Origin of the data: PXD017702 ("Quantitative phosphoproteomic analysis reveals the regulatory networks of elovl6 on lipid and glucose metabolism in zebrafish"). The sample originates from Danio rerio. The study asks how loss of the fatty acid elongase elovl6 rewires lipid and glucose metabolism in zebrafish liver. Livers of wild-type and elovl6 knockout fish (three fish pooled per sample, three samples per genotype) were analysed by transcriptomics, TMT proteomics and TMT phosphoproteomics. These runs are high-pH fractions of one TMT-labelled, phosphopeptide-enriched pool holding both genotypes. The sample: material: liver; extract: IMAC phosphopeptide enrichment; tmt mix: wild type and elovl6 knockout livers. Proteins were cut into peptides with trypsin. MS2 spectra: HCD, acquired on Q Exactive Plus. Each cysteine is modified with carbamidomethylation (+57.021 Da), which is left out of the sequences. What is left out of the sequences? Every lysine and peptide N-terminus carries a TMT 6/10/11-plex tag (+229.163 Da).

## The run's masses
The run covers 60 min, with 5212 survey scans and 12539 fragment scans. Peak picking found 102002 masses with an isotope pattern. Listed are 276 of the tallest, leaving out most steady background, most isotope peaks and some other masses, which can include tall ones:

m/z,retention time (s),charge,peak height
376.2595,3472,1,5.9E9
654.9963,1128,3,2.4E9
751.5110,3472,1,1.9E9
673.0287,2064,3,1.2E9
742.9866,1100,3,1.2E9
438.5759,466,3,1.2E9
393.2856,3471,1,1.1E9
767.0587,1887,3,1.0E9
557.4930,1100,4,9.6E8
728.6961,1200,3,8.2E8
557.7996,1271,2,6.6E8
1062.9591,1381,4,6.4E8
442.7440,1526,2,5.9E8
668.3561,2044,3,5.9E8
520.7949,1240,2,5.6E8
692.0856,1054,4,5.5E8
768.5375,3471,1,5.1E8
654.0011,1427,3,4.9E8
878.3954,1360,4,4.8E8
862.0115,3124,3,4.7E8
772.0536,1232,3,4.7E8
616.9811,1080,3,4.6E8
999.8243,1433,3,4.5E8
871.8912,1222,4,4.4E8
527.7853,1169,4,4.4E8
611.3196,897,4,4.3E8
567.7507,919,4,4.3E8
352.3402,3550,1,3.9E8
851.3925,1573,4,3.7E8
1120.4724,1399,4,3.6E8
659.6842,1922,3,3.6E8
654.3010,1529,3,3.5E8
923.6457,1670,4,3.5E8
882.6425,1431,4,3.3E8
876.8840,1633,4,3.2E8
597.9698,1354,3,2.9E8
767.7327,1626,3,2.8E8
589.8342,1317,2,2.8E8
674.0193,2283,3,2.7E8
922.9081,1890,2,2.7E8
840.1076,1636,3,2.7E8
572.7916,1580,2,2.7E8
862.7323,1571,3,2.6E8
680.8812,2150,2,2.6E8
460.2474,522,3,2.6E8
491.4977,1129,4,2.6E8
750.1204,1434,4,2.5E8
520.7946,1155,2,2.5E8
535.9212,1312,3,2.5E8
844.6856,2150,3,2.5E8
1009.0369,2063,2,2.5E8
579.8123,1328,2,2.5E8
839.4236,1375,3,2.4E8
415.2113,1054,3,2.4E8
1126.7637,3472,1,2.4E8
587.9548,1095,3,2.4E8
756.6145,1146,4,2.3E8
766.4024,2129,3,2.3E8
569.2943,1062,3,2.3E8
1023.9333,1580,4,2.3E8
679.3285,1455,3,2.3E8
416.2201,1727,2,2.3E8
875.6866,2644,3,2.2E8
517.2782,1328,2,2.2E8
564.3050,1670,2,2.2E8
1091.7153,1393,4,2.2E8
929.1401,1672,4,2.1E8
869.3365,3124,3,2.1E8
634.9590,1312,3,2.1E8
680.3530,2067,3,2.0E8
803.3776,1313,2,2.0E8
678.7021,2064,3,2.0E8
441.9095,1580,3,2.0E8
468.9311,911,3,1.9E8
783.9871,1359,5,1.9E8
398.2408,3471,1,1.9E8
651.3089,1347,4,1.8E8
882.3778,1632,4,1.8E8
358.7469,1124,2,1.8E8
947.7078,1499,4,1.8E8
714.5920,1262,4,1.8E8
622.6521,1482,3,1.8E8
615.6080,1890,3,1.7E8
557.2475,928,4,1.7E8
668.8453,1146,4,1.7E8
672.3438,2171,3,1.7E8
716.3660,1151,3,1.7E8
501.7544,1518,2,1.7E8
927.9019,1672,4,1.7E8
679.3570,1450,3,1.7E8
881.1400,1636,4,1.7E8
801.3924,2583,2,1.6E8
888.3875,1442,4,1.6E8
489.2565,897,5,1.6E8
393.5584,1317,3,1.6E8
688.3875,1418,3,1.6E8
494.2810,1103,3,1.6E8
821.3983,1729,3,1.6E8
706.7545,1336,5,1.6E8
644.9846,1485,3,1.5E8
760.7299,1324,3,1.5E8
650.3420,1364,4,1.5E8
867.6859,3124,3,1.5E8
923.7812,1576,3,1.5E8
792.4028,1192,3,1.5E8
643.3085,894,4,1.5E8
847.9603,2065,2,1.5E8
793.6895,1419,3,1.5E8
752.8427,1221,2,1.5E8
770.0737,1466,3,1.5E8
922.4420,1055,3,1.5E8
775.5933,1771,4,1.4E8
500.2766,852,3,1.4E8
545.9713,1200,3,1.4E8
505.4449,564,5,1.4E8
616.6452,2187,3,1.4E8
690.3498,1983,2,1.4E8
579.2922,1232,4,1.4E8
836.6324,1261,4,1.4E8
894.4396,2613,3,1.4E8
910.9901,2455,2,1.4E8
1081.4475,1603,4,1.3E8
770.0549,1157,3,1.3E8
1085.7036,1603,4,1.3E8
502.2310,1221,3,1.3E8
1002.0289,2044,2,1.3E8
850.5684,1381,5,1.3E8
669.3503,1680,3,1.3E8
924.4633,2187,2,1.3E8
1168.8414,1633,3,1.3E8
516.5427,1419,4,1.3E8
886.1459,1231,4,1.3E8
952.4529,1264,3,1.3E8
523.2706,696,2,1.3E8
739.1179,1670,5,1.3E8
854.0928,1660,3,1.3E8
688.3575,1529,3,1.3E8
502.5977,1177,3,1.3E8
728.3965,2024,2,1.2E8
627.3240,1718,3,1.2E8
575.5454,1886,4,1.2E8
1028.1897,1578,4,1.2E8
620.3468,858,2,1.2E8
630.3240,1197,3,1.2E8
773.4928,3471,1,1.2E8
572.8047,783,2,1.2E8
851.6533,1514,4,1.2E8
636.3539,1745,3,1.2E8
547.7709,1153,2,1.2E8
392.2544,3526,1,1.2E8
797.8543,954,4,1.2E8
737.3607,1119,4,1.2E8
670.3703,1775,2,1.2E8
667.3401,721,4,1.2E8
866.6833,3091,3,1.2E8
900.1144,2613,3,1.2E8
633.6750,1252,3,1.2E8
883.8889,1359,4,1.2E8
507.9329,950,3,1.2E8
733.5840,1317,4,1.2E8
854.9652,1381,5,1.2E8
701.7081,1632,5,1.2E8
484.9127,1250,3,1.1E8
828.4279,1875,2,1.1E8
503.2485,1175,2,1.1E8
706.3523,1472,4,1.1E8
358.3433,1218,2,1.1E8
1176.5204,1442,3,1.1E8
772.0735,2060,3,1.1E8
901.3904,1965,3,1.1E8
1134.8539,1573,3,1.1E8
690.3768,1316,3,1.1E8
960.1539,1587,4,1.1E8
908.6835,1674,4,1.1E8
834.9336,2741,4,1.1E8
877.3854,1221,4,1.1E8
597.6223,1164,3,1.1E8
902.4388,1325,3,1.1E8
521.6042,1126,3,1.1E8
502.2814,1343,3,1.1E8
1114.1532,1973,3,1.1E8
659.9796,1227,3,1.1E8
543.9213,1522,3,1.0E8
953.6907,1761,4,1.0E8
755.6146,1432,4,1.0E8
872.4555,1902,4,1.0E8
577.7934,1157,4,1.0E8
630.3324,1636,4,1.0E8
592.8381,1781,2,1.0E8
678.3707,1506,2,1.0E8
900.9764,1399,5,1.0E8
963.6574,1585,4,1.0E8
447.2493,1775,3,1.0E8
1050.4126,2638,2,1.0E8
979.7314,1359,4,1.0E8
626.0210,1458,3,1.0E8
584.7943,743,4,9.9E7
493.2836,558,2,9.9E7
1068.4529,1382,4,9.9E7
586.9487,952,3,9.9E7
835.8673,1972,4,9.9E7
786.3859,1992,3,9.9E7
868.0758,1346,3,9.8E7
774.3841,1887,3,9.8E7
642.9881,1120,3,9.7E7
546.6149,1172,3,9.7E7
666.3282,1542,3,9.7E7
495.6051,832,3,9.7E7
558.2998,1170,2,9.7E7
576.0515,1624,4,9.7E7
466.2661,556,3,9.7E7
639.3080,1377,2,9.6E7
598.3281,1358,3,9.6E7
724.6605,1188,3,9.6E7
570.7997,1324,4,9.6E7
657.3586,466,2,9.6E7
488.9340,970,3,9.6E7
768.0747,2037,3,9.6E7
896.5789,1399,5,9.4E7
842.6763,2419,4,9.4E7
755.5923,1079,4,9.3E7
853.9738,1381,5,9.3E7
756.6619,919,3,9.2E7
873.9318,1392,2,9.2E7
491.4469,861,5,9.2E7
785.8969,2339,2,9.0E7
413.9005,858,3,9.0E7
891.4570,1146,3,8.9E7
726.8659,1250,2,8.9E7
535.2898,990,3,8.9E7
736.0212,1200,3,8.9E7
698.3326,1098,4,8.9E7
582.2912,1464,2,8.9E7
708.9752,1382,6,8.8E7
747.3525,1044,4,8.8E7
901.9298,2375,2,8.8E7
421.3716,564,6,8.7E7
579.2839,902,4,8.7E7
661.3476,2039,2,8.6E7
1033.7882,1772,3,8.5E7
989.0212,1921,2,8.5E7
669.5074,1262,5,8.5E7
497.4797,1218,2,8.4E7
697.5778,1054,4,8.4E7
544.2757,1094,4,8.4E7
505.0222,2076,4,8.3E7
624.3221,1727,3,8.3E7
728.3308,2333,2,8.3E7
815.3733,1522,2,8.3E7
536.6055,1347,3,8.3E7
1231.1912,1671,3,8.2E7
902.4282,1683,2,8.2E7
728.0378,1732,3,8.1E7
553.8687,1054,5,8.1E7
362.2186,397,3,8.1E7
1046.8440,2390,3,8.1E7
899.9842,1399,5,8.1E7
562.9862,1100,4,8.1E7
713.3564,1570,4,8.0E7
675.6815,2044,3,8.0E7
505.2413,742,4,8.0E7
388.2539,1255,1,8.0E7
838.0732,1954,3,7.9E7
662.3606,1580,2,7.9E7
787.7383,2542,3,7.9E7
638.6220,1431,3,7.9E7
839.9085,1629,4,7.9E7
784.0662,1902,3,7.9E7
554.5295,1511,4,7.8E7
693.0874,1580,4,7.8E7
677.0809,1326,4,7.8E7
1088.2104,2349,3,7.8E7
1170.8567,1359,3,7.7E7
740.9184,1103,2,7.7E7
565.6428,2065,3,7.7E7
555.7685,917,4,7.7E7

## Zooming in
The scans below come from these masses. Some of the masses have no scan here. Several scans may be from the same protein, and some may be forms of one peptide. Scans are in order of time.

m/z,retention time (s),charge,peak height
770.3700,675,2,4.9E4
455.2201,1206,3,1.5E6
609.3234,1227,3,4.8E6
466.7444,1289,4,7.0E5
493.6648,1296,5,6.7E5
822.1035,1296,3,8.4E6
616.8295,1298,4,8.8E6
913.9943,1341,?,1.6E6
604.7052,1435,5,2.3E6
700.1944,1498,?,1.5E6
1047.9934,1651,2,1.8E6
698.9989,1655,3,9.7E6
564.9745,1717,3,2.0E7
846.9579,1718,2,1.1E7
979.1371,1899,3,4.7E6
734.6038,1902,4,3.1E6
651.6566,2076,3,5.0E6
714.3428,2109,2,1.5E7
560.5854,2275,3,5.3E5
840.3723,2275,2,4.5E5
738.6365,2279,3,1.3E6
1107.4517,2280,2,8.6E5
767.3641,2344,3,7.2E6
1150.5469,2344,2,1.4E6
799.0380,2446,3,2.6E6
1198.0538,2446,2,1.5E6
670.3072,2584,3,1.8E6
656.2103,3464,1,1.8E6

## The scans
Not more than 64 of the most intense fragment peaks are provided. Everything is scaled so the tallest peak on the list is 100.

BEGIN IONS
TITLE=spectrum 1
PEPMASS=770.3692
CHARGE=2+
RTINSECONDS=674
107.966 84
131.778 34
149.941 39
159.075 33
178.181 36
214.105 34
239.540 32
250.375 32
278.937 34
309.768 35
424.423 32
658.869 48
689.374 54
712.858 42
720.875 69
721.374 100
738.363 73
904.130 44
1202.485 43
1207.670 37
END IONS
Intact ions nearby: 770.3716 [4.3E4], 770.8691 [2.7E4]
Plausible peptides: no peptide assigned

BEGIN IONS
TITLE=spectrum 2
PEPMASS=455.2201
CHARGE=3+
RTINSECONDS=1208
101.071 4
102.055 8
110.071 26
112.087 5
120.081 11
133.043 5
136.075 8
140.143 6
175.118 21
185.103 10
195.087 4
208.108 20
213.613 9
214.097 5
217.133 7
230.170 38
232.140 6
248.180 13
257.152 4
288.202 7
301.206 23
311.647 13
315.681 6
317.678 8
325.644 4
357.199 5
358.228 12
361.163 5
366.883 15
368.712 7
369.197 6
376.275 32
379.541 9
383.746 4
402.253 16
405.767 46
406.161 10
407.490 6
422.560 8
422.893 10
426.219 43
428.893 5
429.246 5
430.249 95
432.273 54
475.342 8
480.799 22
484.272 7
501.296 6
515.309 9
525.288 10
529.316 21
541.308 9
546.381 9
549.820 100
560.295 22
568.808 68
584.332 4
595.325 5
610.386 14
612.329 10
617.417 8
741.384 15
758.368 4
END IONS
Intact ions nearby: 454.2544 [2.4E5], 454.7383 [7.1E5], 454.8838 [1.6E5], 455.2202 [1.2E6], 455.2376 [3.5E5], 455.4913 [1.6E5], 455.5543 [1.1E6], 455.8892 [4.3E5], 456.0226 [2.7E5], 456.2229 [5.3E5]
Plausible peptides:
1. QWS[Phospho]QVGHGR (99%)
Source protein: Uncharacterized protein si:ch211-152p11.4 (si:ch211-152p11.4, A0AC58I0W3)
Peak identities:
ion	m/z
y1 +R	175.118
y2 +G	232.140
y3 +H	369.197
y3++	185.103
y4 +G	426.219
y4++	213.613
y5 +V	525.288
b1 +Q	358.228
b4-H3PO4	741.384
parent-H3PO4+++	422.560
Q immonium	101.071
H immonium	110.071
R-NH3 immonium	112.087
intact tag	230.170
parent-H3PO4+++ 13C	422.893

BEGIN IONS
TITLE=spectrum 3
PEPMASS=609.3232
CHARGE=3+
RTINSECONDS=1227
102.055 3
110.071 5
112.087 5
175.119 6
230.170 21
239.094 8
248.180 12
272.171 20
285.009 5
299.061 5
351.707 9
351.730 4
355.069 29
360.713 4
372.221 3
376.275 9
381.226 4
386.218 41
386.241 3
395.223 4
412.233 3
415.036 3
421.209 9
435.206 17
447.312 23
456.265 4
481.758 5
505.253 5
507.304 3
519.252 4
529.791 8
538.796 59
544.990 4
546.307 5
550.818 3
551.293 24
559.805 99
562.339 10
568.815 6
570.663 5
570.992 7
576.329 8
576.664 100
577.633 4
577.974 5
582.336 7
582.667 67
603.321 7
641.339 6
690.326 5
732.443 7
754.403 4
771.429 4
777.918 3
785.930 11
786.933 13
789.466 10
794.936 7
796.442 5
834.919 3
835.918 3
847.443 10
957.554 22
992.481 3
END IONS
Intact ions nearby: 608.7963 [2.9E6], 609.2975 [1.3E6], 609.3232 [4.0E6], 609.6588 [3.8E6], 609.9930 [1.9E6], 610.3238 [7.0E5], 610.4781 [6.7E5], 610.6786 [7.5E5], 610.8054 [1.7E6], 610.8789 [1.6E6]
Plausible peptides:
1. QTSRS[Phospho]PAGGLDAK (99%)
Source protein: FAS-associated death domain protein (fadd, A0A0R4IXF0)
Peak identities:
ion	m/z
y1 +K	376.275
y2 +A	447.312
y3 +D	562.339
y5 +GL	732.443
y6 +G	789.466
y8 +PA	957.554
b3 +QTS	546.307
b4++ +R	351.707
b5++ +S[Phospho]	435.206
b7++ +PA	519.252
b11++	690.326
b5-H3PO4	771.429
b5-H3PO4++	386.218
b11-H3PO4++	641.339
parent-H3PO4+++	576.664
parent-H2O+++	603.321
R-NH3 immonium	112.087
intact tag	230.170

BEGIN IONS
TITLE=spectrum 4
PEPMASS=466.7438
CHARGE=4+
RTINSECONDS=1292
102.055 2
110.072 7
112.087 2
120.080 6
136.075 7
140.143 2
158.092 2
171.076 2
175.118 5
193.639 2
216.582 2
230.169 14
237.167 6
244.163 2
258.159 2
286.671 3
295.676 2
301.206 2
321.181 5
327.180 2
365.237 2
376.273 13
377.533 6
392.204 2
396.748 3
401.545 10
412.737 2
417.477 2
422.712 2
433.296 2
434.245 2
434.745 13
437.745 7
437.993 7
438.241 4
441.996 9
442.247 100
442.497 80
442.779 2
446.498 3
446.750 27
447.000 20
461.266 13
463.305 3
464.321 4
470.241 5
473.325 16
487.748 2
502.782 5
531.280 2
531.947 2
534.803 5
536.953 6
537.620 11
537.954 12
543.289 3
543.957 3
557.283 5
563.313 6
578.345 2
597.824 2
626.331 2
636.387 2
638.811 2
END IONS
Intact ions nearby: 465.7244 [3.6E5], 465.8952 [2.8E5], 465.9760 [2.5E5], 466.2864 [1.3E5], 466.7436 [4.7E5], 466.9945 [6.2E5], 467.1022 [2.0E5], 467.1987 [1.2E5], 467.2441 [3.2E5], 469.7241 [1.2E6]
Plausible peptides:
1. REGS[Phospho]GFERYPK (99%)
Source protein: SAFB-like transcription modulator (sltm, F1Q6F9)
Peak identities:
ion	m/z
y1 +K	376.273
y2 +P	473.325
y2++	237.167
y3 +Y	636.387
y4++ +R	396.748
y5++ +E	461.266
y6++ +F	534.803
y7++ +G	563.313
b1++ +R	193.639
b2++ +E	258.159
b3++ +G	286.671
y8-H3PO4++	597.824
y9-H3PO4++	626.331
b4-H3PO4++	321.181
b7-H3PO4++	487.748
parent-H3PO4++++	442.247
E immonium	102.055
R-NH3 immonium	112.087
F immonium	120.080
Y immonium	136.075
intact tag	230.169
parent-H3PO4++++ 13C	442.497

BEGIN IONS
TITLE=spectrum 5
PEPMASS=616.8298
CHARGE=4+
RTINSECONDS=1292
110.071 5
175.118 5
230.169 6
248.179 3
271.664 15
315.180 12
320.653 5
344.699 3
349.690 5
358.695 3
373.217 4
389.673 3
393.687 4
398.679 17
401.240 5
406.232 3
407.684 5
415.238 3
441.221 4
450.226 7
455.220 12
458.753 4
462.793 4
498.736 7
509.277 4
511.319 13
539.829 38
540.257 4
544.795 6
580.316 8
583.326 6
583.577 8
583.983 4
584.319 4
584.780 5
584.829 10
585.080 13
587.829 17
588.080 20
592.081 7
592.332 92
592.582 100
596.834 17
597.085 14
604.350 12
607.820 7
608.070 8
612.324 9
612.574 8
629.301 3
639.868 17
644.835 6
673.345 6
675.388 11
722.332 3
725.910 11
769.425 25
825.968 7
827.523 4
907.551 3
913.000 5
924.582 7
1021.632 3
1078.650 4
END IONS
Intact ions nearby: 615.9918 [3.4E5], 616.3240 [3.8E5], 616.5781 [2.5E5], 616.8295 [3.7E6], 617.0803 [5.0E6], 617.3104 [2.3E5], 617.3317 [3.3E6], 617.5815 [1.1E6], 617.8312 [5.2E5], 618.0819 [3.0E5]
Plausible peptides:
1. RSS[Phospho]SSISTAAEGPPPKPTR (70%)
2. RS[Phospho]SSSISTAAEGPPPKPTR (30%)
The fragments leave the site open.
Source protein: Intraflagellar transport protein 43 homolog (ift43, E7F555)
Peak identities for the first candidate:
ion	m/z
y1 +R	175.118
y3 +PT	373.217
y5 +PK	827.523
y6 +P	924.582
y6++	462.793
y7 +P	1021.632
y7++	511.319
y8 +G	1078.650
y8++	539.829
y9++ +E	604.350
y10++ +A	639.868
y11++ +A	675.388
y12++ +T	725.910
y13++ +S	769.425
y14++ +I	825.968
y16++ +SS	913.000
b3++ +RSS[Phospho]	320.653
b5++ +SS	407.684
b10++	629.301
b12++ +EG	722.332
y6-NH3	907.551
b3-H3PO4++	271.664
b4-H3PO4++	315.180
b5-H3PO4++	358.695
b5-H2O++	398.679
b6-H3PO4++	415.238
b6-H2O++	455.220
b7-H3PO4++	458.753
b7-H2O++	498.736
b8-H3PO4++	509.277
b9-H3PO4++	544.795
b9-H2O++	584.780
b10-H3PO4++	580.316
b11-H3PO4++	644.835
b12-H3PO4++	673.345
parent-H3PO4++++	592.332
parent-H2O++++	612.324
parent-NH3++++	612.574
intact tag	230.169
parent-H3PO4++++ 13C	592.582

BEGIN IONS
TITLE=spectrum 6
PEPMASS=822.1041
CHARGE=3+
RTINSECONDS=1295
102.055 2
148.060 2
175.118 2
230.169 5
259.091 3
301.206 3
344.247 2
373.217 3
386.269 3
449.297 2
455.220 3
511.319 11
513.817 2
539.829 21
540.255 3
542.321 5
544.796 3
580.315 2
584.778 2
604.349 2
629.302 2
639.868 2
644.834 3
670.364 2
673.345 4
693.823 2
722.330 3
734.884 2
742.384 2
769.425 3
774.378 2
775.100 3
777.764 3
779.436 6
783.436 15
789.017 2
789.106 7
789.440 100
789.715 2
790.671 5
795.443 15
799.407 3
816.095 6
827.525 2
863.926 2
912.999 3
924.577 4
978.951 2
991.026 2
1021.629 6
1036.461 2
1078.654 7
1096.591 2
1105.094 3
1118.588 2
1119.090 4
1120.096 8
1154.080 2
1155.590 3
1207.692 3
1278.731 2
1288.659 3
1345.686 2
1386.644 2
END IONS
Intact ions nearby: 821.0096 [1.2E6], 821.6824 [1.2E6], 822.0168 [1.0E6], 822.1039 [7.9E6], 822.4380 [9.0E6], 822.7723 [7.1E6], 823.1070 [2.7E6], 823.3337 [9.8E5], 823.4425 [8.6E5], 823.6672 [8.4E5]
Plausible peptides:
1. RSS[Phospho]SSISTAAEGPPPKPTR (55%)
2. RS[Phospho]SSSISTAAEGPPPKPTR (30%)
3. RSSSS[Phospho]ISTAAEGPPPKPTR (5%)
4. RSSS[Phospho]SISTAAEGPPPKPTR (5%)
The fragments leave the site open.
Source protein: Intraflagellar transport protein 43 homolog (ift43, E7F555)
Peak identities for the first candidate:
ion	m/z
y1 +R	175.118
y3 +PT	373.217
y5 +PK	827.525
y6 +P	924.577
y7 +P	1021.629
y7++	511.319
y8 +G	1078.654
y8++	539.829
y9 +E	1207.692
y9++	604.349
y10 +A	1278.731
y10++	639.868
y13++ +STA	769.425
y16++ +SSI	912.999
b1 +R	386.269
b10++	629.302
b11 +E	1386.644
b11++	693.823
b12++ +G	722.330
y18-H3PO4++	991.026
b3-H3PO4	542.321
b6-H2O++	455.220
b9-H3PO4++	544.796
b9-H2O++	584.778
b10-H3PO4++	580.315
b11-H3PO4	1288.659
b11-H3PO4++	644.834
b12-H3PO4	1345.686
b12-H3PO4++	673.345
b18-H3PO4++	1096.591
parent-H3PO4+++	789.440
parent-H2O+++	816.095
E immonium	102.055
intact tag	230.169

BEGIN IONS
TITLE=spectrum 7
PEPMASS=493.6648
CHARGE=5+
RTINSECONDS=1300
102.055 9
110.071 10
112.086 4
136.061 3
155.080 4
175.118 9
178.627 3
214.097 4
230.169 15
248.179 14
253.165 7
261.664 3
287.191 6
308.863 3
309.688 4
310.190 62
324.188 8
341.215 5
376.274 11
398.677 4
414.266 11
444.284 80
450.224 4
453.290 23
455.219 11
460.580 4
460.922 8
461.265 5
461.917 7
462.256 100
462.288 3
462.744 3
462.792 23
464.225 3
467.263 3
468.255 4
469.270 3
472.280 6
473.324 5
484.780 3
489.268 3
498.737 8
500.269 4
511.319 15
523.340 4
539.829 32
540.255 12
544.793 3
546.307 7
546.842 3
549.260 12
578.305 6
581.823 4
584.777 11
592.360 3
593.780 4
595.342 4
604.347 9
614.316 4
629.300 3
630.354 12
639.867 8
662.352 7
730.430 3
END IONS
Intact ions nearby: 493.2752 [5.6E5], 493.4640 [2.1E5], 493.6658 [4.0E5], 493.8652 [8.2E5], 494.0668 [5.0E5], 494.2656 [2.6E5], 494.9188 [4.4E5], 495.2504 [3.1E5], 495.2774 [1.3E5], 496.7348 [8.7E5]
Plausible peptides:
1. RSSSS[Phospho]ISTAAEGPPPKPTR (40%)
2. RSSS[Phospho]SISTAAEGPPPKPTR (15%)
3. RSSSSIS[Phospho]TAAEGPPPKPTR (15%)
4. RSS[Phospho]SSISTAAEGPPPKPTR (10%)
5. anything else (20%)
The fragments leave the site open.
Source protein: Intraflagellar transport protein 43 homolog (ift43, E7F555)
Peak identities for the first candidate:
ion	m/z
y1 +R	175.118
y5++	414.266
y6++ +P	462.792
y6+++	308.863
y7++ +P	511.319
y7+++	341.215
y8++ +G	539.829
y9++ +E	604.347
y10++ +A	639.867
b4++	324.188
b6++ +S[Phospho]I	464.225
b9++ +STA	593.780
b10++ +A	629.300
y9-H2O++	595.342
b5-H2O++	398.677
b6-H2O++	455.219
b7-H2O++	498.737
b8-H2O++	549.260
b9-H3PO4++	544.793
b9-H2O++	584.777
E immonium	102.055
R-NH3 immonium	112.086
intact tag	230.169

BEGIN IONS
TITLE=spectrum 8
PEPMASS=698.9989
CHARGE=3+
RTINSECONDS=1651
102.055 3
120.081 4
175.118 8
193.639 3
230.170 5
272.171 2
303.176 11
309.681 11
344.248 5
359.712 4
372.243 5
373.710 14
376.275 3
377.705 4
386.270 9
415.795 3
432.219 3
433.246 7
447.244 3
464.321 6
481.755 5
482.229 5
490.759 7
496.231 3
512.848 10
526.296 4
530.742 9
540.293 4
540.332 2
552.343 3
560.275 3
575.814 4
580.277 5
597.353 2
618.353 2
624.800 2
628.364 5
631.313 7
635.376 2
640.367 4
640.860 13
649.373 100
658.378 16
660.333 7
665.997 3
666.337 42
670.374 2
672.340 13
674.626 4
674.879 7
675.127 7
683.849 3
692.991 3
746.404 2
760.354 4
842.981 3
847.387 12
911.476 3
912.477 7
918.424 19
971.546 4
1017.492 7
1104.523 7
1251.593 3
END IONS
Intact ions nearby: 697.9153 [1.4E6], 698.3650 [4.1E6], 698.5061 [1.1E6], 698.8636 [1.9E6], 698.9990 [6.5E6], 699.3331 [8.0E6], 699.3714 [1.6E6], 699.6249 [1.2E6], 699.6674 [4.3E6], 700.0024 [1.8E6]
Plausible peptides:
1. RYS[Phospho]QFSVASEAQEQR (99%)
Source protein: ADP-ribosylation factor guanine nucleotide-exchange factor 1 (brefeldin A-inhibited) (arfgef1, A0A2R8Q904)
Peak identities:
ion	m/z
y1 +R	175.118
y2 +Q	303.176
y3 +E	432.219
y4 +Q	560.275
y5 +A	631.313
y6 +E	760.354
y7 +S	847.387
y8 +A	918.424
y9 +V	1017.492
y10 +S	1104.523
y11 +F	1251.593
b1 +R	386.270
b1++	193.639
b5++	496.231
b8++ +SVA	624.800
b3-H3PO4	618.353
b3-H3PO4++	309.681
b4-H3PO4++	373.710
b5-H3PO4++	447.244
b6-H3PO4++	490.759
b6-H2O++	530.742
b7-H3PO4++	540.293
b7-H2O++	580.277
b8-H3PO4++	575.814
b10-H3PO4++	683.849
parent-H3PO4+++	666.337
parent-H2O+++	692.991
E immonium	102.055
F immonium	120.081
intact tag	230.170

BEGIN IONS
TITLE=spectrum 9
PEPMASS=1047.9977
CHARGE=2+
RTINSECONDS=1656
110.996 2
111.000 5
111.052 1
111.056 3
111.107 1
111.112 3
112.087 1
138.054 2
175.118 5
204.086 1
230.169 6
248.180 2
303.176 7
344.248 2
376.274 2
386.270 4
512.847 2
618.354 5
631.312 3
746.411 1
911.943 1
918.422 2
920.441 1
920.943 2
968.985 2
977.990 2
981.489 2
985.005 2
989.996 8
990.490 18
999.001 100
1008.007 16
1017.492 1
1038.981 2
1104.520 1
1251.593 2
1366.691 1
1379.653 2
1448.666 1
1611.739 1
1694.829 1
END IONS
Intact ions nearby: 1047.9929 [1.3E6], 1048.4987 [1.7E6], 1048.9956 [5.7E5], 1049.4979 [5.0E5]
Same neutral mass as scan 8, at another charge and at about the same time. The peaks in common include scan 8's b1, y1, y2, y5, y8, y9, y10 and y11.
Plausible peptides:
1. RYS[Phospho]QFSVASEAQEQR (99%)
Source protein: ADP-ribosylation factor guanine nucleotide-exchange factor 1 (brefeldin A-inhibited) (arfgef1, A0A2R8Q904)
Peak identities:
ion	m/z
y1 +R	175.118
y2 +Q	303.176
y5 +AQE	631.312
y8 +ASE	918.422
y9 +V	1017.492
y10 +S	1104.520
y11 +F	1251.593
y12 +Q	1379.653
b1 +R	386.270
y13-H3PO4	1448.666
y14-H3PO4	1611.739
b3-H3PO4	618.354
b4-H3PO4	746.411
b10-H3PO4	1366.691
b13-H3PO4	1694.829
b14-H3PO4++	911.943
parent-H3PO4++	999.001
parent-H2O++	1038.981
R-NH3 immonium	112.087
intact tag	230.169

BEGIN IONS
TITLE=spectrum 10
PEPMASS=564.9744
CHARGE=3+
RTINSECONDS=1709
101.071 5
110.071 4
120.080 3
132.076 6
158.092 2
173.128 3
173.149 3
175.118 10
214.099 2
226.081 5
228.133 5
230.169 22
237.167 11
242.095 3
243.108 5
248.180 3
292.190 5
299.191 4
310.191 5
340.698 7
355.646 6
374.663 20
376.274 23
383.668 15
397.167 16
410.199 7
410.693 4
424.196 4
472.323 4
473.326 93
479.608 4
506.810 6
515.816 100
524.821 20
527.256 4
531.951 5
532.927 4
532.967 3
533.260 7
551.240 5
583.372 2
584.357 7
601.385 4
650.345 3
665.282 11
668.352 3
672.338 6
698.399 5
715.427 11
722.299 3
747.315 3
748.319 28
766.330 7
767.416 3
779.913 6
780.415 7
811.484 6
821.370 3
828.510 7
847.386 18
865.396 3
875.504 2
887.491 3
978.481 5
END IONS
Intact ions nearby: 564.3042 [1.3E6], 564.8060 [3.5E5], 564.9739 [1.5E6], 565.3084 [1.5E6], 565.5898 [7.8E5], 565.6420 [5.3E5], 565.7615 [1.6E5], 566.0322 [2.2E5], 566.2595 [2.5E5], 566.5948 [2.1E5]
Plausible peptides:
1. S[Phospho]PGNTVLNQPK (99%)
Source protein: SAFB-like transcription modulator (sltm, F1Q6F9)
Peak identities:
ion	m/z
y1 +K	376.274
y2 +P	473.326
y2++	237.167
y3 +Q	601.385
y4 +N	715.427
y5 +L	828.510
b1 +S[Phospho]	397.167
b3 +PG	551.240
b4 +N	665.282
b5 +T	766.330
b6 +V	865.396
b7 +L	978.481
y3-H2O	583.372
y3-NH3	584.357
y4-NH3	698.399
y5-NH3	811.484
b5-H3PO4	668.352
b5-H2O	748.319
b6-H3PO4	767.416
b6-H2O	847.386
LN internal	228.133
NQ internal	243.108
Q immonium	101.071
intact tag	230.169

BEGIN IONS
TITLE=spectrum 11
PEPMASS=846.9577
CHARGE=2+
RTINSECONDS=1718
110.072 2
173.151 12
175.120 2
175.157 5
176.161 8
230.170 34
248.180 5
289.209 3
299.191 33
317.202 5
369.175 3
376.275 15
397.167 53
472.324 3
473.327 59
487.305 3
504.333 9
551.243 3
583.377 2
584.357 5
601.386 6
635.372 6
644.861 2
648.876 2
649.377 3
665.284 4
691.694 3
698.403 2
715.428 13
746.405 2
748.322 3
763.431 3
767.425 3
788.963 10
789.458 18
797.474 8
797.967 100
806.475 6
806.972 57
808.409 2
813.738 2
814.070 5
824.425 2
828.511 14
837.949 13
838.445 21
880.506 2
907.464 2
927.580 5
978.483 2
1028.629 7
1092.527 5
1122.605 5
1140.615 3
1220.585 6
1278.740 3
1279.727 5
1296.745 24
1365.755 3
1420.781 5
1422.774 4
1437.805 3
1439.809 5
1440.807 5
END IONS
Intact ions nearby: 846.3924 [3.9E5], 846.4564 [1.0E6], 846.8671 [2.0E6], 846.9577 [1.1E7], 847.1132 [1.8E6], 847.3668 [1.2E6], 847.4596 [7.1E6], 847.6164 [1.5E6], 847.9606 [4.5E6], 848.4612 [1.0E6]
The same neutral mass as scan 10, at another charge and at about the same time. The peaks in common include scan 10's b3, b4, b7, y1, y2, y3, y4 and y5.
Plausible peptides:
1. S[Phospho]PGNTVLNQPK (99%)
Source protein: SAFB-like transcription modulator (sltm, F1Q6F9)
Peak identities:
ion	m/z
y1 +K	376.275
y2 +P	473.327
y3 +Q	601.386
y4 +N	715.428
y5 +L	828.511
y6 +V	927.580
y7 +T	1028.629
y10 +PGN	1296.745
y10++	648.876
b1 +S[Phospho]	397.167
b3 +PG	551.243
b4 +N	665.284
b7 +TVL	978.483
b8 +N	1092.527
b9 +Q	1220.585
y3-H2O	583.377
y3-NH3	584.357
y4-NH3	698.403
y10-H2O	1278.740
y10-NH3	1279.727
b5-H2O	748.322
b6-H3PO4	767.425
b7-H3PO4	880.506
b9-H3PO4	1122.605
a1	369.175
parent-H3PO4++	797.967
parent-H2O++	837.949
parent-NH3++	838.445
intact tag	230.170
y10++ 13C	649.377

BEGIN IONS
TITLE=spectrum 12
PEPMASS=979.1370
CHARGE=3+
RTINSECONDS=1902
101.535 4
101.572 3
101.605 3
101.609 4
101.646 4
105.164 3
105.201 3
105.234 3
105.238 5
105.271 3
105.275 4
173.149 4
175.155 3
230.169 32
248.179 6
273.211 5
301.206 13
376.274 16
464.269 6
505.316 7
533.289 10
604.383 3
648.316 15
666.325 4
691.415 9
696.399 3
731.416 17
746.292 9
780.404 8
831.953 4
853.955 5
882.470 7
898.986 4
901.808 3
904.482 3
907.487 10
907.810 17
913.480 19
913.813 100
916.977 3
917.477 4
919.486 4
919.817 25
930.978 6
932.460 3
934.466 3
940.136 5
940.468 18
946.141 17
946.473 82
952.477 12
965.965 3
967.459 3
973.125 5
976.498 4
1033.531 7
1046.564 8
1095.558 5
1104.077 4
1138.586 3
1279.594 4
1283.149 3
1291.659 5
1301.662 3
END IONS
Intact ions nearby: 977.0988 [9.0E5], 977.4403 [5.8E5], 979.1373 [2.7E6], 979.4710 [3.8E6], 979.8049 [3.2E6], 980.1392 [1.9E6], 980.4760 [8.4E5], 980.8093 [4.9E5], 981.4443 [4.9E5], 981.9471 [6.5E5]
Plausible peptides:
1. AYS[Phospho]DSQLTSNAKGS[Phospho]SESVEK (98%)
Source protein: Uncharacterized protein si:ch211-152p11.4 (si:ch211-152p11.4, A0AC58I0W3)
Peak identities:
ion	m/z
y1 +K	376.274
y2 +E	505.316
y3 +V	604.383
y4 +S	691.415
y6 +SE	907.487
y10++	780.404
y16++	1095.558
b1 +A	301.206
b2 +Y	464.269
b4 +S[Phospho]D	746.292
y8-H3PO4	1033.531
y10-H3PO4++	731.416
y12-H3PO4++	831.953
y16-H3PO4++	1046.564
y17-H3PO4++	1104.077
b3-H3PO4	533.289
b4-H3PO4	648.316
b7-H3PO4	976.498
b12-H3PO4++	853.955
b13-H3PO4++	882.470
b14-H3PO4++	965.965
a1	273.211
parent-H3PO4+++	946.473
parent-H2O+++	973.125
intact tag	230.169

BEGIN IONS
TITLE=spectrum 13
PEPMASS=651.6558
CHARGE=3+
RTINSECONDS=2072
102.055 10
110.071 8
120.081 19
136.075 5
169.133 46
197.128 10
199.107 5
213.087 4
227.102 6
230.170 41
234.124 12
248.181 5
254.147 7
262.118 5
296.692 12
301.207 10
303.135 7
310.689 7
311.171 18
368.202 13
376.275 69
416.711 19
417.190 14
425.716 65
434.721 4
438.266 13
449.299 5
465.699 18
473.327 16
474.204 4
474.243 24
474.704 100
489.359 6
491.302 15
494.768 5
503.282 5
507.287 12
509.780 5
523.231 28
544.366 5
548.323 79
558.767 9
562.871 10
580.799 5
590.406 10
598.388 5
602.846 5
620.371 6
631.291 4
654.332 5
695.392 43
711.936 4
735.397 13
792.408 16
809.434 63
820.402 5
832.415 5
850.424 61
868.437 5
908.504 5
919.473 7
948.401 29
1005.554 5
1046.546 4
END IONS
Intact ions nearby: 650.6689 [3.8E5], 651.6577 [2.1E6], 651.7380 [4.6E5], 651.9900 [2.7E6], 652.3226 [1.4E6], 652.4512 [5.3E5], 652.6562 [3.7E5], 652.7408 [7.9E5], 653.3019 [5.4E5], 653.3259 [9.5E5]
Plausible peptides:
1. AHS[Phospho]LDDPVNFGDK (99%)
Source protein: GTPase IMAP family member 8 isoform X1 (si:dkey-23k10.5, A0A8M3ASZ0)
Peak identities:
ion	m/z
y1 +K	376.275
y2 +D	491.302
y3 +G	548.323
y4 +F	695.392
y5 +N	809.434
y6 +V	908.504
y7 +P	1005.554
y7++	503.282
b1 +A	301.207
b2 +H	438.266
b3++ +S[Phospho]	303.135
b5++ +LD	417.190
b6 +D	948.401
b6++	474.704
b7++ +P	523.231
y5-NH3	792.408
y7-NH3++	494.768
b3-H3PO4	507.287
b3-H3PO4++	254.147
b4-H3PO4	620.371
b4-H3PO4++	310.689
b5-H3PO4	735.397
b5-H3PO4++	368.202
b6-H3PO4	850.424
b6-H3PO4++	425.716
b6-H2O++	465.699
b7-H3PO4++	474.243
b8-H3PO4	1046.546
b9-H3PO4++	580.799
b10-H3PO4++	654.332
PV-CO internal	169.133
PV internal	197.128
DP internal	213.087
NF-CO internal	234.124
NF internal	262.118
PVN internal	311.171
H immonium	110.071
F immonium	120.081
intact tag	230.170

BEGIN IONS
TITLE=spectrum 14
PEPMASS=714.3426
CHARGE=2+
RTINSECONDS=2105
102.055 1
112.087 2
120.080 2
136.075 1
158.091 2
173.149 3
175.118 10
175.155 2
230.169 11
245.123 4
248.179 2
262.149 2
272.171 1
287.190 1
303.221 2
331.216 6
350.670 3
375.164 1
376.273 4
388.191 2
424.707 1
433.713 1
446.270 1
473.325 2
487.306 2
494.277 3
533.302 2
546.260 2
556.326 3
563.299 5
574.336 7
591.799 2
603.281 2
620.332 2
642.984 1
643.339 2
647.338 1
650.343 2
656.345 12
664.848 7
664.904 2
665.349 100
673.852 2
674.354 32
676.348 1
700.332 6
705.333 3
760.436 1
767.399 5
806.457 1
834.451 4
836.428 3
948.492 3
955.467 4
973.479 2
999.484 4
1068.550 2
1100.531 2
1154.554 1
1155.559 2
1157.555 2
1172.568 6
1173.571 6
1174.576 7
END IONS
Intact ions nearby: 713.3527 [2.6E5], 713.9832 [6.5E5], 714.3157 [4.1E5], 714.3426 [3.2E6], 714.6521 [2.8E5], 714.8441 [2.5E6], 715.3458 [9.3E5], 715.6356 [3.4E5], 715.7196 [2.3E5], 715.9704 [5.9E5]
Plausible peptides:
1. TYS[Phospho]FSSAISR (99%)
Source protein: Ral GTPase-activating protein catalytic subunit alpha 2 (ralgapa2, A0A2R8QI48)
Peak identities:
ion	m/z
y1 +R	175.118
y2 +S	262.149
y4 +AI	446.270
y5 +S	533.302
y6 +S	620.332
y7 +F	767.399
b1 +T	331.216
b2 +Y	494.277
y1-NH3	158.091
y2-NH3	245.123
y8-H3PO4	836.428
y9-H3PO4	999.484
b3-H3PO4	563.299
b7-H3PO4	955.467
b8-H3PO4	1068.550
a1	303.221
parent-H3PO4++	665.349
parent-H2O++	705.333
R-NH3 immonium	112.087
F immonium	120.080
Y immonium	136.075
intact tag	230.169

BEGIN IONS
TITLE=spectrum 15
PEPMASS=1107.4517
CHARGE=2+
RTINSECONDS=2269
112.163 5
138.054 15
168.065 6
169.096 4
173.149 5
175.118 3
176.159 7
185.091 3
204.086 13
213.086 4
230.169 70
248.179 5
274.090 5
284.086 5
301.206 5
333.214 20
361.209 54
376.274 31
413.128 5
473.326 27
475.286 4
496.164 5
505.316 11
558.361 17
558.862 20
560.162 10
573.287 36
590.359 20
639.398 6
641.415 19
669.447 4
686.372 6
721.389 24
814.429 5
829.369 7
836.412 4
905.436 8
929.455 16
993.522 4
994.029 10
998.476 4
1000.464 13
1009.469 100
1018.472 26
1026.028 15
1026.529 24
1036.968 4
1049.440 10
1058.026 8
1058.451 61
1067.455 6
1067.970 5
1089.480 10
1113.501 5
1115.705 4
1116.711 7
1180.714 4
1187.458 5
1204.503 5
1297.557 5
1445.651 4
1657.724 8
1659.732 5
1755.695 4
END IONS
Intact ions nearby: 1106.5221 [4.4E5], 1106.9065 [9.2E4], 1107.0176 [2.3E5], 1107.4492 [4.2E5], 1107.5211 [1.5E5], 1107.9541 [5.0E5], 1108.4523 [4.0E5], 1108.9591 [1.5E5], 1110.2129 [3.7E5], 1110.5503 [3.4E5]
Plausible peptides:
1. MPDLQDS[Phospho]DS[Phospho]DSEEK (99%)
Source protein: Nop14-like (nop14, Q6DRP8)
Peak identities:
ion	m/z
y1 +K	376.274
y2 +E	505.316
y4 +SE	721.389
y5 +D	836.412
b1 +M	361.209
b3 +PD	573.287
b4 +L	686.372
b5 +Q	814.429
b6 +D	929.455
y6-H3PO4	905.436
y8-H3PO4	1187.458
y13-H3PO4	1755.695
b7-H3PO4	998.476
b8-H3PO4	1113.501
a1	333.214
parent-H3PO4++	1058.451
intact tag	230.169

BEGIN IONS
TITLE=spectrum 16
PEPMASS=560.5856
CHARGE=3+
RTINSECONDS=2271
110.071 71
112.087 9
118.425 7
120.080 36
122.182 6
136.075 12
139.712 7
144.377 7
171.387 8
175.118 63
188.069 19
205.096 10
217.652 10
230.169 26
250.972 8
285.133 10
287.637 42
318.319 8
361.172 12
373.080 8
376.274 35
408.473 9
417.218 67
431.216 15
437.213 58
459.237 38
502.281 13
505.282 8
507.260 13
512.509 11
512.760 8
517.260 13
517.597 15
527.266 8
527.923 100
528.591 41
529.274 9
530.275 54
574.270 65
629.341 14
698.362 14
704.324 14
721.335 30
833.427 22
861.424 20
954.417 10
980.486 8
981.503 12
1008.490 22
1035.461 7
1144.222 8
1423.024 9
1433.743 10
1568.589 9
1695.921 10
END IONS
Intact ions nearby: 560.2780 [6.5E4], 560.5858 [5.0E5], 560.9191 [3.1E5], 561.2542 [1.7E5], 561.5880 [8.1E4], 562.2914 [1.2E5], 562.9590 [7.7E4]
Plausible peptides:
1. DNAVS[Phospho]YFHFDR (99%)
Source protein: Cytosolic sulfotransferase 2 (sult1st2, Q7ZUS4) (or a close relative)
Peak identities:
ion	m/z
y1 +R	175.118
y3 +FD	437.213
y4 +H	574.270
y4++	287.637
y5 +F	721.335
y5++	361.172
b2 +DN	459.237
b3 +A	530.275
b4 +V	629.341
b5-H3PO4	698.362
b6-H3PO4	861.424
b7-H3PO4	1008.490
a3	502.281
parent-H3PO4+++	527.923
FH internal	285.133
H immonium	110.071
R-NH3 immonium	112.087
F immonium	120.080
Y immonium	136.075
intact tag	230.169

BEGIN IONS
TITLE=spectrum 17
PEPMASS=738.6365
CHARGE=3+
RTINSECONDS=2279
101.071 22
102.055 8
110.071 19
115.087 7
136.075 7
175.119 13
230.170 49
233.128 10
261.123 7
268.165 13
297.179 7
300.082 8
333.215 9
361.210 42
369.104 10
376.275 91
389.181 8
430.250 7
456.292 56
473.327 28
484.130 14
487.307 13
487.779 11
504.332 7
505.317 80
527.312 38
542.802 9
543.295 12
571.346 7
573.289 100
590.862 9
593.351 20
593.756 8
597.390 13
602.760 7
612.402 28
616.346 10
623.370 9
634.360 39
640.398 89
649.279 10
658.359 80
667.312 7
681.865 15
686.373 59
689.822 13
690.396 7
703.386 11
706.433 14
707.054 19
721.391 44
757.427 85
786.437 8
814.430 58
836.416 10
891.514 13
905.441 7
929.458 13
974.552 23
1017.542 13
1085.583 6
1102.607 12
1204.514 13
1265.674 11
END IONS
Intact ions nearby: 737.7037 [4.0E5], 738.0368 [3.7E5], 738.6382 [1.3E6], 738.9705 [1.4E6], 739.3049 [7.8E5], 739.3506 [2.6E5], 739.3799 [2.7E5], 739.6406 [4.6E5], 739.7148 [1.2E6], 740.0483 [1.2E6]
Same neutral mass as scan 15, at another charge and at about the same time. Recurring here: that scan's b3, b4, b5, b6, y1, y2, y4 and y5.
Plausible peptides:
1. MPDLQDS[Phospho]DS[Phospho]DSEEK (99%)
Source protein: Nop14-like (nop14, Q6DRP8)
Peak identities:
ion	m/z
y1 +K	376.275
y2 +E	505.317
y3 +E	634.360
y4 +S	721.391
y5 +D	836.416
b1 +M	361.210
b3 +PD	573.289
b4 +L	686.373
b5 +Q	814.430
b6 +D	929.458
y2-H2O	487.307
y3-H2O	616.346
y4-H2O	703.386
y6-H3PO4	905.441
a1	333.215
a5	786.437
Q immonium	101.071
E immonium	102.055
intact tag	230.170

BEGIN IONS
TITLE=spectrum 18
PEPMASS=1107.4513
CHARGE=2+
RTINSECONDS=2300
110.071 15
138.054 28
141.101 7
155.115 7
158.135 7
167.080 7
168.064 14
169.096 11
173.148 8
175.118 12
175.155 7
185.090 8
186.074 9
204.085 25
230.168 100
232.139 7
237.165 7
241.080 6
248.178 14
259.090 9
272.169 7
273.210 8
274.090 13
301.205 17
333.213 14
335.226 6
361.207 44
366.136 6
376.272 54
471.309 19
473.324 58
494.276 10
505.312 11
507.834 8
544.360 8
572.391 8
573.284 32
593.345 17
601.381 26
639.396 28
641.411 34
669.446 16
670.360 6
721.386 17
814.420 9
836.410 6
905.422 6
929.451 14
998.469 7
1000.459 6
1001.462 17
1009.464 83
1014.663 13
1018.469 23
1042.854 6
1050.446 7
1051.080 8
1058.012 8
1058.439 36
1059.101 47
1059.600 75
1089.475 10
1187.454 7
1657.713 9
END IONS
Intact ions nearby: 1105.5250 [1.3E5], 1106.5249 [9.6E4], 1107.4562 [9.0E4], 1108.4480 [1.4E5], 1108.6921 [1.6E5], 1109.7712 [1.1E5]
The same neutral mass as scan 17, at another charge and at about the same time. The peaks in common include that scan's b1, b3, b5, b6, y1, y2, y4 and y5.
Plausible peptides:
1. MPDLQDS[Phospho]DS[Phospho]DSEEK (99%)
Source protein: Nop14-like (nop14, Q6DRP8)
Peak identities:
ion	m/z
y1 +K	376.272
y2 +E	505.312
y4 +SE	721.386
y5 +D	836.410
b1 +M	361.207
b3 +PD	573.284
b5 +LQ	814.420
b6 +D	929.451
y8-H3PO4	1187.454
b7-H3PO4	998.469
a1	333.213
intact tag	230.168

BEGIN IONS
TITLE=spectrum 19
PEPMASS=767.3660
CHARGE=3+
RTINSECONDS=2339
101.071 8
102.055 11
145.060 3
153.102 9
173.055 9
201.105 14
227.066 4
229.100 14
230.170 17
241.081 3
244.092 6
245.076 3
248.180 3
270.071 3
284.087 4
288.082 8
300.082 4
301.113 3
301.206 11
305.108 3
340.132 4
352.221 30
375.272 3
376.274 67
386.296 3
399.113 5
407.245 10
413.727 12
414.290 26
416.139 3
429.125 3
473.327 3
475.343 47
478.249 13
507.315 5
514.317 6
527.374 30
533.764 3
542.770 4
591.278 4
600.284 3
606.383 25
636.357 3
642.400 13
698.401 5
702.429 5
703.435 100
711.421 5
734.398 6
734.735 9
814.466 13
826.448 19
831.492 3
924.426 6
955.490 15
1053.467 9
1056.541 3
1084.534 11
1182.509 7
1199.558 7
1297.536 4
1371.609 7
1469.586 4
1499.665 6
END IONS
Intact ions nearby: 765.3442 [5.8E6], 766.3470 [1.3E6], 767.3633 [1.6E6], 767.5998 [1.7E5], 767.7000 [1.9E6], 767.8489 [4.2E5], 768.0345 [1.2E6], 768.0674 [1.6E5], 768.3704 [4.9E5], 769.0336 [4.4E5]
Plausible peptides:
1. AILDS[Phospho]DEEDGDQPMVK (99%)
Source protein: DNA ligase (lig1, B0S533)
Peak identities:
ion	m/z
y1 +K	376.274
y2 +V	475.343
y3 +M	606.383
y4 +P	703.435
y4++	352.221
y5 +Q	831.492
b1 +A	301.206
b2 +I	414.290
b3 +L	527.374
b4 +D	642.400
b6 +S[Phospho]D	924.426
b7 +E	1053.467
b8 +E	1182.509
b9 +D	1297.536
b11 +GD	1469.586
y5-NH3	814.466
b5-H3PO4	711.421
b6-H3PO4	826.448
b7-H3PO4	955.490
b8-H3PO4	1084.534
b9-H3PO4	1199.558
b11-H3PO4	1371.609
b12-H3PO4	1499.665
a2	386.296
DG-CO internal	145.060
DG internal	173.055
PM-CO internal	201.105
DE-H2O internal	227.066
PM internal	229.100
DQ internal	244.092
DE internal	245.076
DGD internal	288.082
GDQ internal	301.113
DGDQ internal	416.139
Q immonium	101.071
E immonium	102.055
intact tag	230.170

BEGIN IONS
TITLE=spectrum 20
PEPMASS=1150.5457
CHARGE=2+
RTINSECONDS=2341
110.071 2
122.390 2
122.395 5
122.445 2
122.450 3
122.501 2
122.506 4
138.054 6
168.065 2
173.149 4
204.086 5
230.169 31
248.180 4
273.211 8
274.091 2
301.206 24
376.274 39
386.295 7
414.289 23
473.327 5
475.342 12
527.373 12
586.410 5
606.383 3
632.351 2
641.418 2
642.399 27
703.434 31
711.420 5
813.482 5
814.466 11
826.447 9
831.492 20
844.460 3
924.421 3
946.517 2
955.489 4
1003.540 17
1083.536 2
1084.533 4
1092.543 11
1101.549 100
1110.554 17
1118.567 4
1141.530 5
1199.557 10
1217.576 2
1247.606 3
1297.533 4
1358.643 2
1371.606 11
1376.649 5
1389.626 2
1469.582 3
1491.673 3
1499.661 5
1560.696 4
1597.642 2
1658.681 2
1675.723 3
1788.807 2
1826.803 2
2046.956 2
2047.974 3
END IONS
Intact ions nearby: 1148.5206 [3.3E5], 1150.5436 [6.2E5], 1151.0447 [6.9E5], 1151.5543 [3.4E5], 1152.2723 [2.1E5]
The same neutral mass as scan 19, in a different charge state and at about the same time. The peaks in common include scan 19's b6, b9, b11, y1, y2, y3, y4 and y5.
Plausible peptides:
1. AILDS[Phospho]DEEDGDQPMVK (99%)
Source protein: DNA ligase (lig1, B0S533)
Peak identities:
ion	m/z
y1 +K	376.274
y2 +V	475.342
y3 +M	606.383
y4 +P	703.434
y5 +Q	831.492
y6 +D	946.517
y7 +G	1003.540
y8 +D	1118.567
y9 +E	1247.606
y10 +E	1376.649
y11 +D	1491.673
y12 +S[Phospho]	1658.681
b1 +A	301.206
b2 +I	414.289
b3 +L	527.373
b4 +D	642.399
b6 +S[Phospho]D	924.421
b9 +EED	1297.533
b11 +GD	1469.582
b12 +Q	1597.642
y5-NH3	814.466
y10-H2O	1358.643
y12-H3PO4	1560.696
y13-H3PO4	1675.723
y14-H3PO4	1788.807
b5-H3PO4	711.420
b6-H3PO4	826.447
b7-H3PO4	955.489
b8-H3PO4	1084.533
b9-H3PO4	1199.557
b11-H3PO4	1371.606
b12-H3PO4	1499.661
a1	273.211
a2	386.295
parent-H3PO4++	1101.549
parent-H2O++	1141.530
intact tag	230.169

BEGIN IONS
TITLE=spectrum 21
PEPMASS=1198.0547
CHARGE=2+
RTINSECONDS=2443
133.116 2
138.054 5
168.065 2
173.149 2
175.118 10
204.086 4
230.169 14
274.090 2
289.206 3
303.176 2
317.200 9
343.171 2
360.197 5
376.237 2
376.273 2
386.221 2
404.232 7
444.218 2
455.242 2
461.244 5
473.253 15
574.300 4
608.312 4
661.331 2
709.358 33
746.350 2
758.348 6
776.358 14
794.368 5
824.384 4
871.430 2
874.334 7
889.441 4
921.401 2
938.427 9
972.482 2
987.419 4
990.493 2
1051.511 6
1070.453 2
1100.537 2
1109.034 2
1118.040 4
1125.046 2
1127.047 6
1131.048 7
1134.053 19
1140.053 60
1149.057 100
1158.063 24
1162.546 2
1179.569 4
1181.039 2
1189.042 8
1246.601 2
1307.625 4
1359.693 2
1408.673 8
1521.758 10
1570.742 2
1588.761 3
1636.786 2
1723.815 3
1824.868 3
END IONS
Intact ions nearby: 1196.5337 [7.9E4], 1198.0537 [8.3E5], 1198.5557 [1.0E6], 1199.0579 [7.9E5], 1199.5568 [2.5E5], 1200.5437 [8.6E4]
Plausible peptides:
1. SSS[Phospho]TSDITQQINDTFTGQR (95%)
Source protein: Ral GTPase-activating protein catalytic subunit alpha 2 (ralgapa2, A0A2R8QI48)
Peak identities:
ion	m/z
y1 +R	175.118
y2 +Q	303.176
y3 +G	360.197
y4 +T	461.244
y5 +F	608.312
y6 +T	709.358
y7 +D	824.384
y8 +N	938.427
y9 +I	1051.511
y10 +Q	1179.569
y11 +Q	1307.625
y12 +T	1408.673
y13 +I	1521.758
y14 +D	1636.786
y15 +S	1723.815
y16 +T	1824.868
b1 +S	317.200
b2 +S	404.232
b6	874.334
b7 +I	987.419
y3-NH3	343.171
y4-NH3	444.218
y8-NH3	921.401
y10-NH3	1162.546
b2-H2O	386.221
b3-H3PO4	473.253
b4-H3PO4	574.300
b5-H3PO4	661.331
b6-H3PO4	776.358
b7-H3PO4	889.441
b8-H3PO4	990.493
b8-H2O	1070.453
b10-H3PO4	1246.601
b11-H3PO4	1359.693
b13-H3PO4	1588.761
a1	289.206
a2	376.237
parent-H3PO4++	1149.057
parent-H2O++	1189.042
intact tag	230.169

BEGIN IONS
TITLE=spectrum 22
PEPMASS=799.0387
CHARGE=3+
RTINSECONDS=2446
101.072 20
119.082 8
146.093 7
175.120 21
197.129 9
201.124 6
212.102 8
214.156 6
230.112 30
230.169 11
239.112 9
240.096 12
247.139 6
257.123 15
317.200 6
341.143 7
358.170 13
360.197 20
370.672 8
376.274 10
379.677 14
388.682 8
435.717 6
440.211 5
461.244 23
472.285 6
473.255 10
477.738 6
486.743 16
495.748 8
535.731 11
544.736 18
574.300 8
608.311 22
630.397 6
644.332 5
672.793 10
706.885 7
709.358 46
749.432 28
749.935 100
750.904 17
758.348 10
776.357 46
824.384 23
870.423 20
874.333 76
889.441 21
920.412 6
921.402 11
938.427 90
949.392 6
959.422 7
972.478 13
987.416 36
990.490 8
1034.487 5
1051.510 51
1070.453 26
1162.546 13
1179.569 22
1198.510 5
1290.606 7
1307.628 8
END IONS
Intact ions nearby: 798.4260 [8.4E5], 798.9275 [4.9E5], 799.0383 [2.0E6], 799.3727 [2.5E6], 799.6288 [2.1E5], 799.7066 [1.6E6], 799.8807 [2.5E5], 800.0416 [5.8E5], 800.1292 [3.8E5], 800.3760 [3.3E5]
Plausible peptides:
1. SS[Phospho]STSDITQQINDTFTGQR (40%)
2. SSS[Phospho]TSDITQQINDTFTGQR (35%)
3. SSSTS[Phospho]DITQQINDTFTGQR (10%)
4. SSST[Phospho]SDITQQINDTFTGQR (10%)
The fragments leave the site open.
Source protein: Ral GTPase-activating protein catalytic subunit alpha 2 (ralgapa2, A0A2R8QI48)
Peak identities for the first candidate:
ion	m/z
y1 +R	175.120
y3 +GQ	360.197
y4 +T	461.244
y5 +F	608.311
y6 +T	709.358
y7 +D	824.384
y8 +N	938.427
y9 +I	1051.510
y10 +Q	1179.569
y11 +Q	1307.628
b1 +S	317.200
b6	874.333
b7 +I	987.416
y8-H2O	920.412
y8-NH3	921.402
y9-NH3	1034.487
y10-NH3	1162.546
y11-NH3	1290.606
b3-H3PO4	473.255
b4-H3PO4	574.300
b6-H3PO4	776.357
b7-H3PO4	889.441
b8-H3PO4	990.490
b8-H2O	1070.453
b9-H2O	1198.510
a7	959.422
TQ-H2O internal	212.102
TQ internal	230.112
QQ internal	257.123
TQQ internal	358.170
intact tag	230.169

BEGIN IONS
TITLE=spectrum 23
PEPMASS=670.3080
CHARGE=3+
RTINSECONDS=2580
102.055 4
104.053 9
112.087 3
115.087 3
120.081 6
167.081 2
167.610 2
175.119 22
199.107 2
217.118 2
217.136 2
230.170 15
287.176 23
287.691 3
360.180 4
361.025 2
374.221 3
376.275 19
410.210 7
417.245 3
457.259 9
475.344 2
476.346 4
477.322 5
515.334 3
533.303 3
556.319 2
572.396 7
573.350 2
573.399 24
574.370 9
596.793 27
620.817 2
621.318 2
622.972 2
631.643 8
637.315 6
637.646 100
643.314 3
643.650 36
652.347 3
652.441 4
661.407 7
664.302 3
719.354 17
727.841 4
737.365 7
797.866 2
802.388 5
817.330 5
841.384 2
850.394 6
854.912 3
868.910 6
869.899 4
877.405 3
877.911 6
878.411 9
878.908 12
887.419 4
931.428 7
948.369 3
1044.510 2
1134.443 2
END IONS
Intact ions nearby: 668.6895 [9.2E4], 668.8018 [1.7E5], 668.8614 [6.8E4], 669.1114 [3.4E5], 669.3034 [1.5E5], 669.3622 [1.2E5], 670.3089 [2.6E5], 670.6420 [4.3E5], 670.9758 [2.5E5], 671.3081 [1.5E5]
Plausible peptides:
1. SGT[Phospho]FDMLEMDRLER (95%)
2. S[Phospho]GTFDMLEMDRLER (5%)
The fragments leave the site open.
Source protein: 4'-phosphopantetheine phosphatase (pank4, A0A8M2B2I2)
Peak identities for the first candidate:
ion	m/z
y1 +R	175.119
y3 +LE	417.245
y4 +R	573.350
y4++	287.176
y6++ +MD	410.210
y9++ +MLE	596.793
y11++ +FD	727.841
b2 +SG	374.221
b5 +T[Phospho]FD	817.330
b6 +M	948.369
y4-NH3	556.319
y6-NH3	802.388
y7-NH3	931.428
y8-NH3	1044.510
y13-H3PO4++	797.866
b3-H3PO4	457.259
b5-H3PO4	719.354
b6-H3PO4	850.394
b13-H3PO4++	868.910
parent-H3PO4+++	637.646
parent-H2O+++	664.302
E immonium	102.055
M immonium	104.053
R-NH3 immonium	112.087
F immonium	120.081
intact tag	230.170

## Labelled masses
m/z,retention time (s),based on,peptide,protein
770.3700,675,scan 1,unknown,-
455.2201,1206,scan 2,QWS[Phospho]QVGHGR,si:ch211-152p11.4
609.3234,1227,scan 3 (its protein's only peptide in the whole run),QTSRS[Phospho]PAGGLDAK,fadd (rests on one peptide)
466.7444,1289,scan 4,REGS[Phospho]GFERYPK,sltm
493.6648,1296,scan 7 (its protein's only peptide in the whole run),RSSSS[Phospho]ISTAAEGPPPKPTR (site uncertain),ift43 (rests on one peptide)
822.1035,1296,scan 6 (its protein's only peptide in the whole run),RSS[Phospho]SSISTAAEGPPPKPTR (site uncertain),ift43 (rests on one peptide)
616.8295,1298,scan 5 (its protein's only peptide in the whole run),RSS[Phospho]SSISTAAEGPPPKPTR (site uncertain),ift43 (rests on one peptide)
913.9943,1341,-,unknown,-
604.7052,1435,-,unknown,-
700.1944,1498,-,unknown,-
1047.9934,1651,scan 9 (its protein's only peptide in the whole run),RYS[Phospho]QFSVASEAQEQR,arfgef1 (rests on one peptide)
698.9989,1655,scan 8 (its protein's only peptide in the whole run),RYS[Phospho]QFSVASEAQEQR,arfgef1 (rests on one peptide)
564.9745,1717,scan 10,S[Phospho]PGNTVLNQPK,sltm
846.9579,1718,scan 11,S[Phospho]PGNTVLNQPK,sltm
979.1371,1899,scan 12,AYS[Phospho]DSQLTSNAKGS[Phospho]SESVEK,si:ch211-152p11.4
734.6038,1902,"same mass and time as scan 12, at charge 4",AYS[Phospho]DSQLTSNAKGS[Phospho]SESVEK,si:ch211-152p11.4
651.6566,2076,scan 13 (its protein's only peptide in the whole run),AHS[Phospho]LDDPVNFGDK,si:dkey-23k10.5 (rests on one peptide)
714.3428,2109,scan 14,TYS[Phospho]FSSAISR,ralgapa2
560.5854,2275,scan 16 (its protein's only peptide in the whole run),DNAVS[Phospho]YFHFDR,sult1st2 (or a close relative) (rests on one peptide)
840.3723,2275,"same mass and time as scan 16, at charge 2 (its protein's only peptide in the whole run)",DNAVS[Phospho]YFHFDR,sult1st2 (or a close relative) (rests on one peptide)
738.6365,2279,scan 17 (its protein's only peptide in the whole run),MPDLQDS[Phospho]DS[Phospho]DSEEK,nop14 (rests on one peptide)
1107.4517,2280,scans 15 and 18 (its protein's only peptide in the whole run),MPDLQDS[Phospho]DS[Phospho]DSEEK,nop14 (rests on one peptide)
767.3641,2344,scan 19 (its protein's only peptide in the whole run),AILDS[Phospho]DEEDGDQPMVK,lig1 (rests on one peptide)
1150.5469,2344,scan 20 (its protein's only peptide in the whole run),AILDS[Phospho]DEEDGDQPMVK,lig1 (rests on one peptide)
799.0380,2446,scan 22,SS[Phospho]STSDITQQINDTFTGQR (site uncertain),ralgapa2
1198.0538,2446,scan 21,SSS[Phospho]TSDITQQINDTFTGQR,ralgapa2
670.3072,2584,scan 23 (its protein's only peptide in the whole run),SGT[Phospho]FDMLEMDRLER (site uncertain),pank4 (rests on one peptide)
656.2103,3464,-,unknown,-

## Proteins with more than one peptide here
- Scans 2 and 12: 2 peptides of Uncharacterized protein si:ch211-152p11.4 (si:ch211-152p11.4, A0AC58I0W3). These scans cover residues 88-107 and 180-188 of its 322 residues.
- Scans 4, 10 and 11: 2 peptides of SAFB-like transcription modulator (sltm, F1Q6F9). These scans cover residues 490-500 and 766-776 of its 983 residues.
- Scans 14, 21 and 22: 2 peptides of Ral GTPase-activating protein catalytic subunit alpha 2 (ralgapa2, A0A2R8QI48). These scans cover residues 487-496 and 808-826 of its 2015 residues.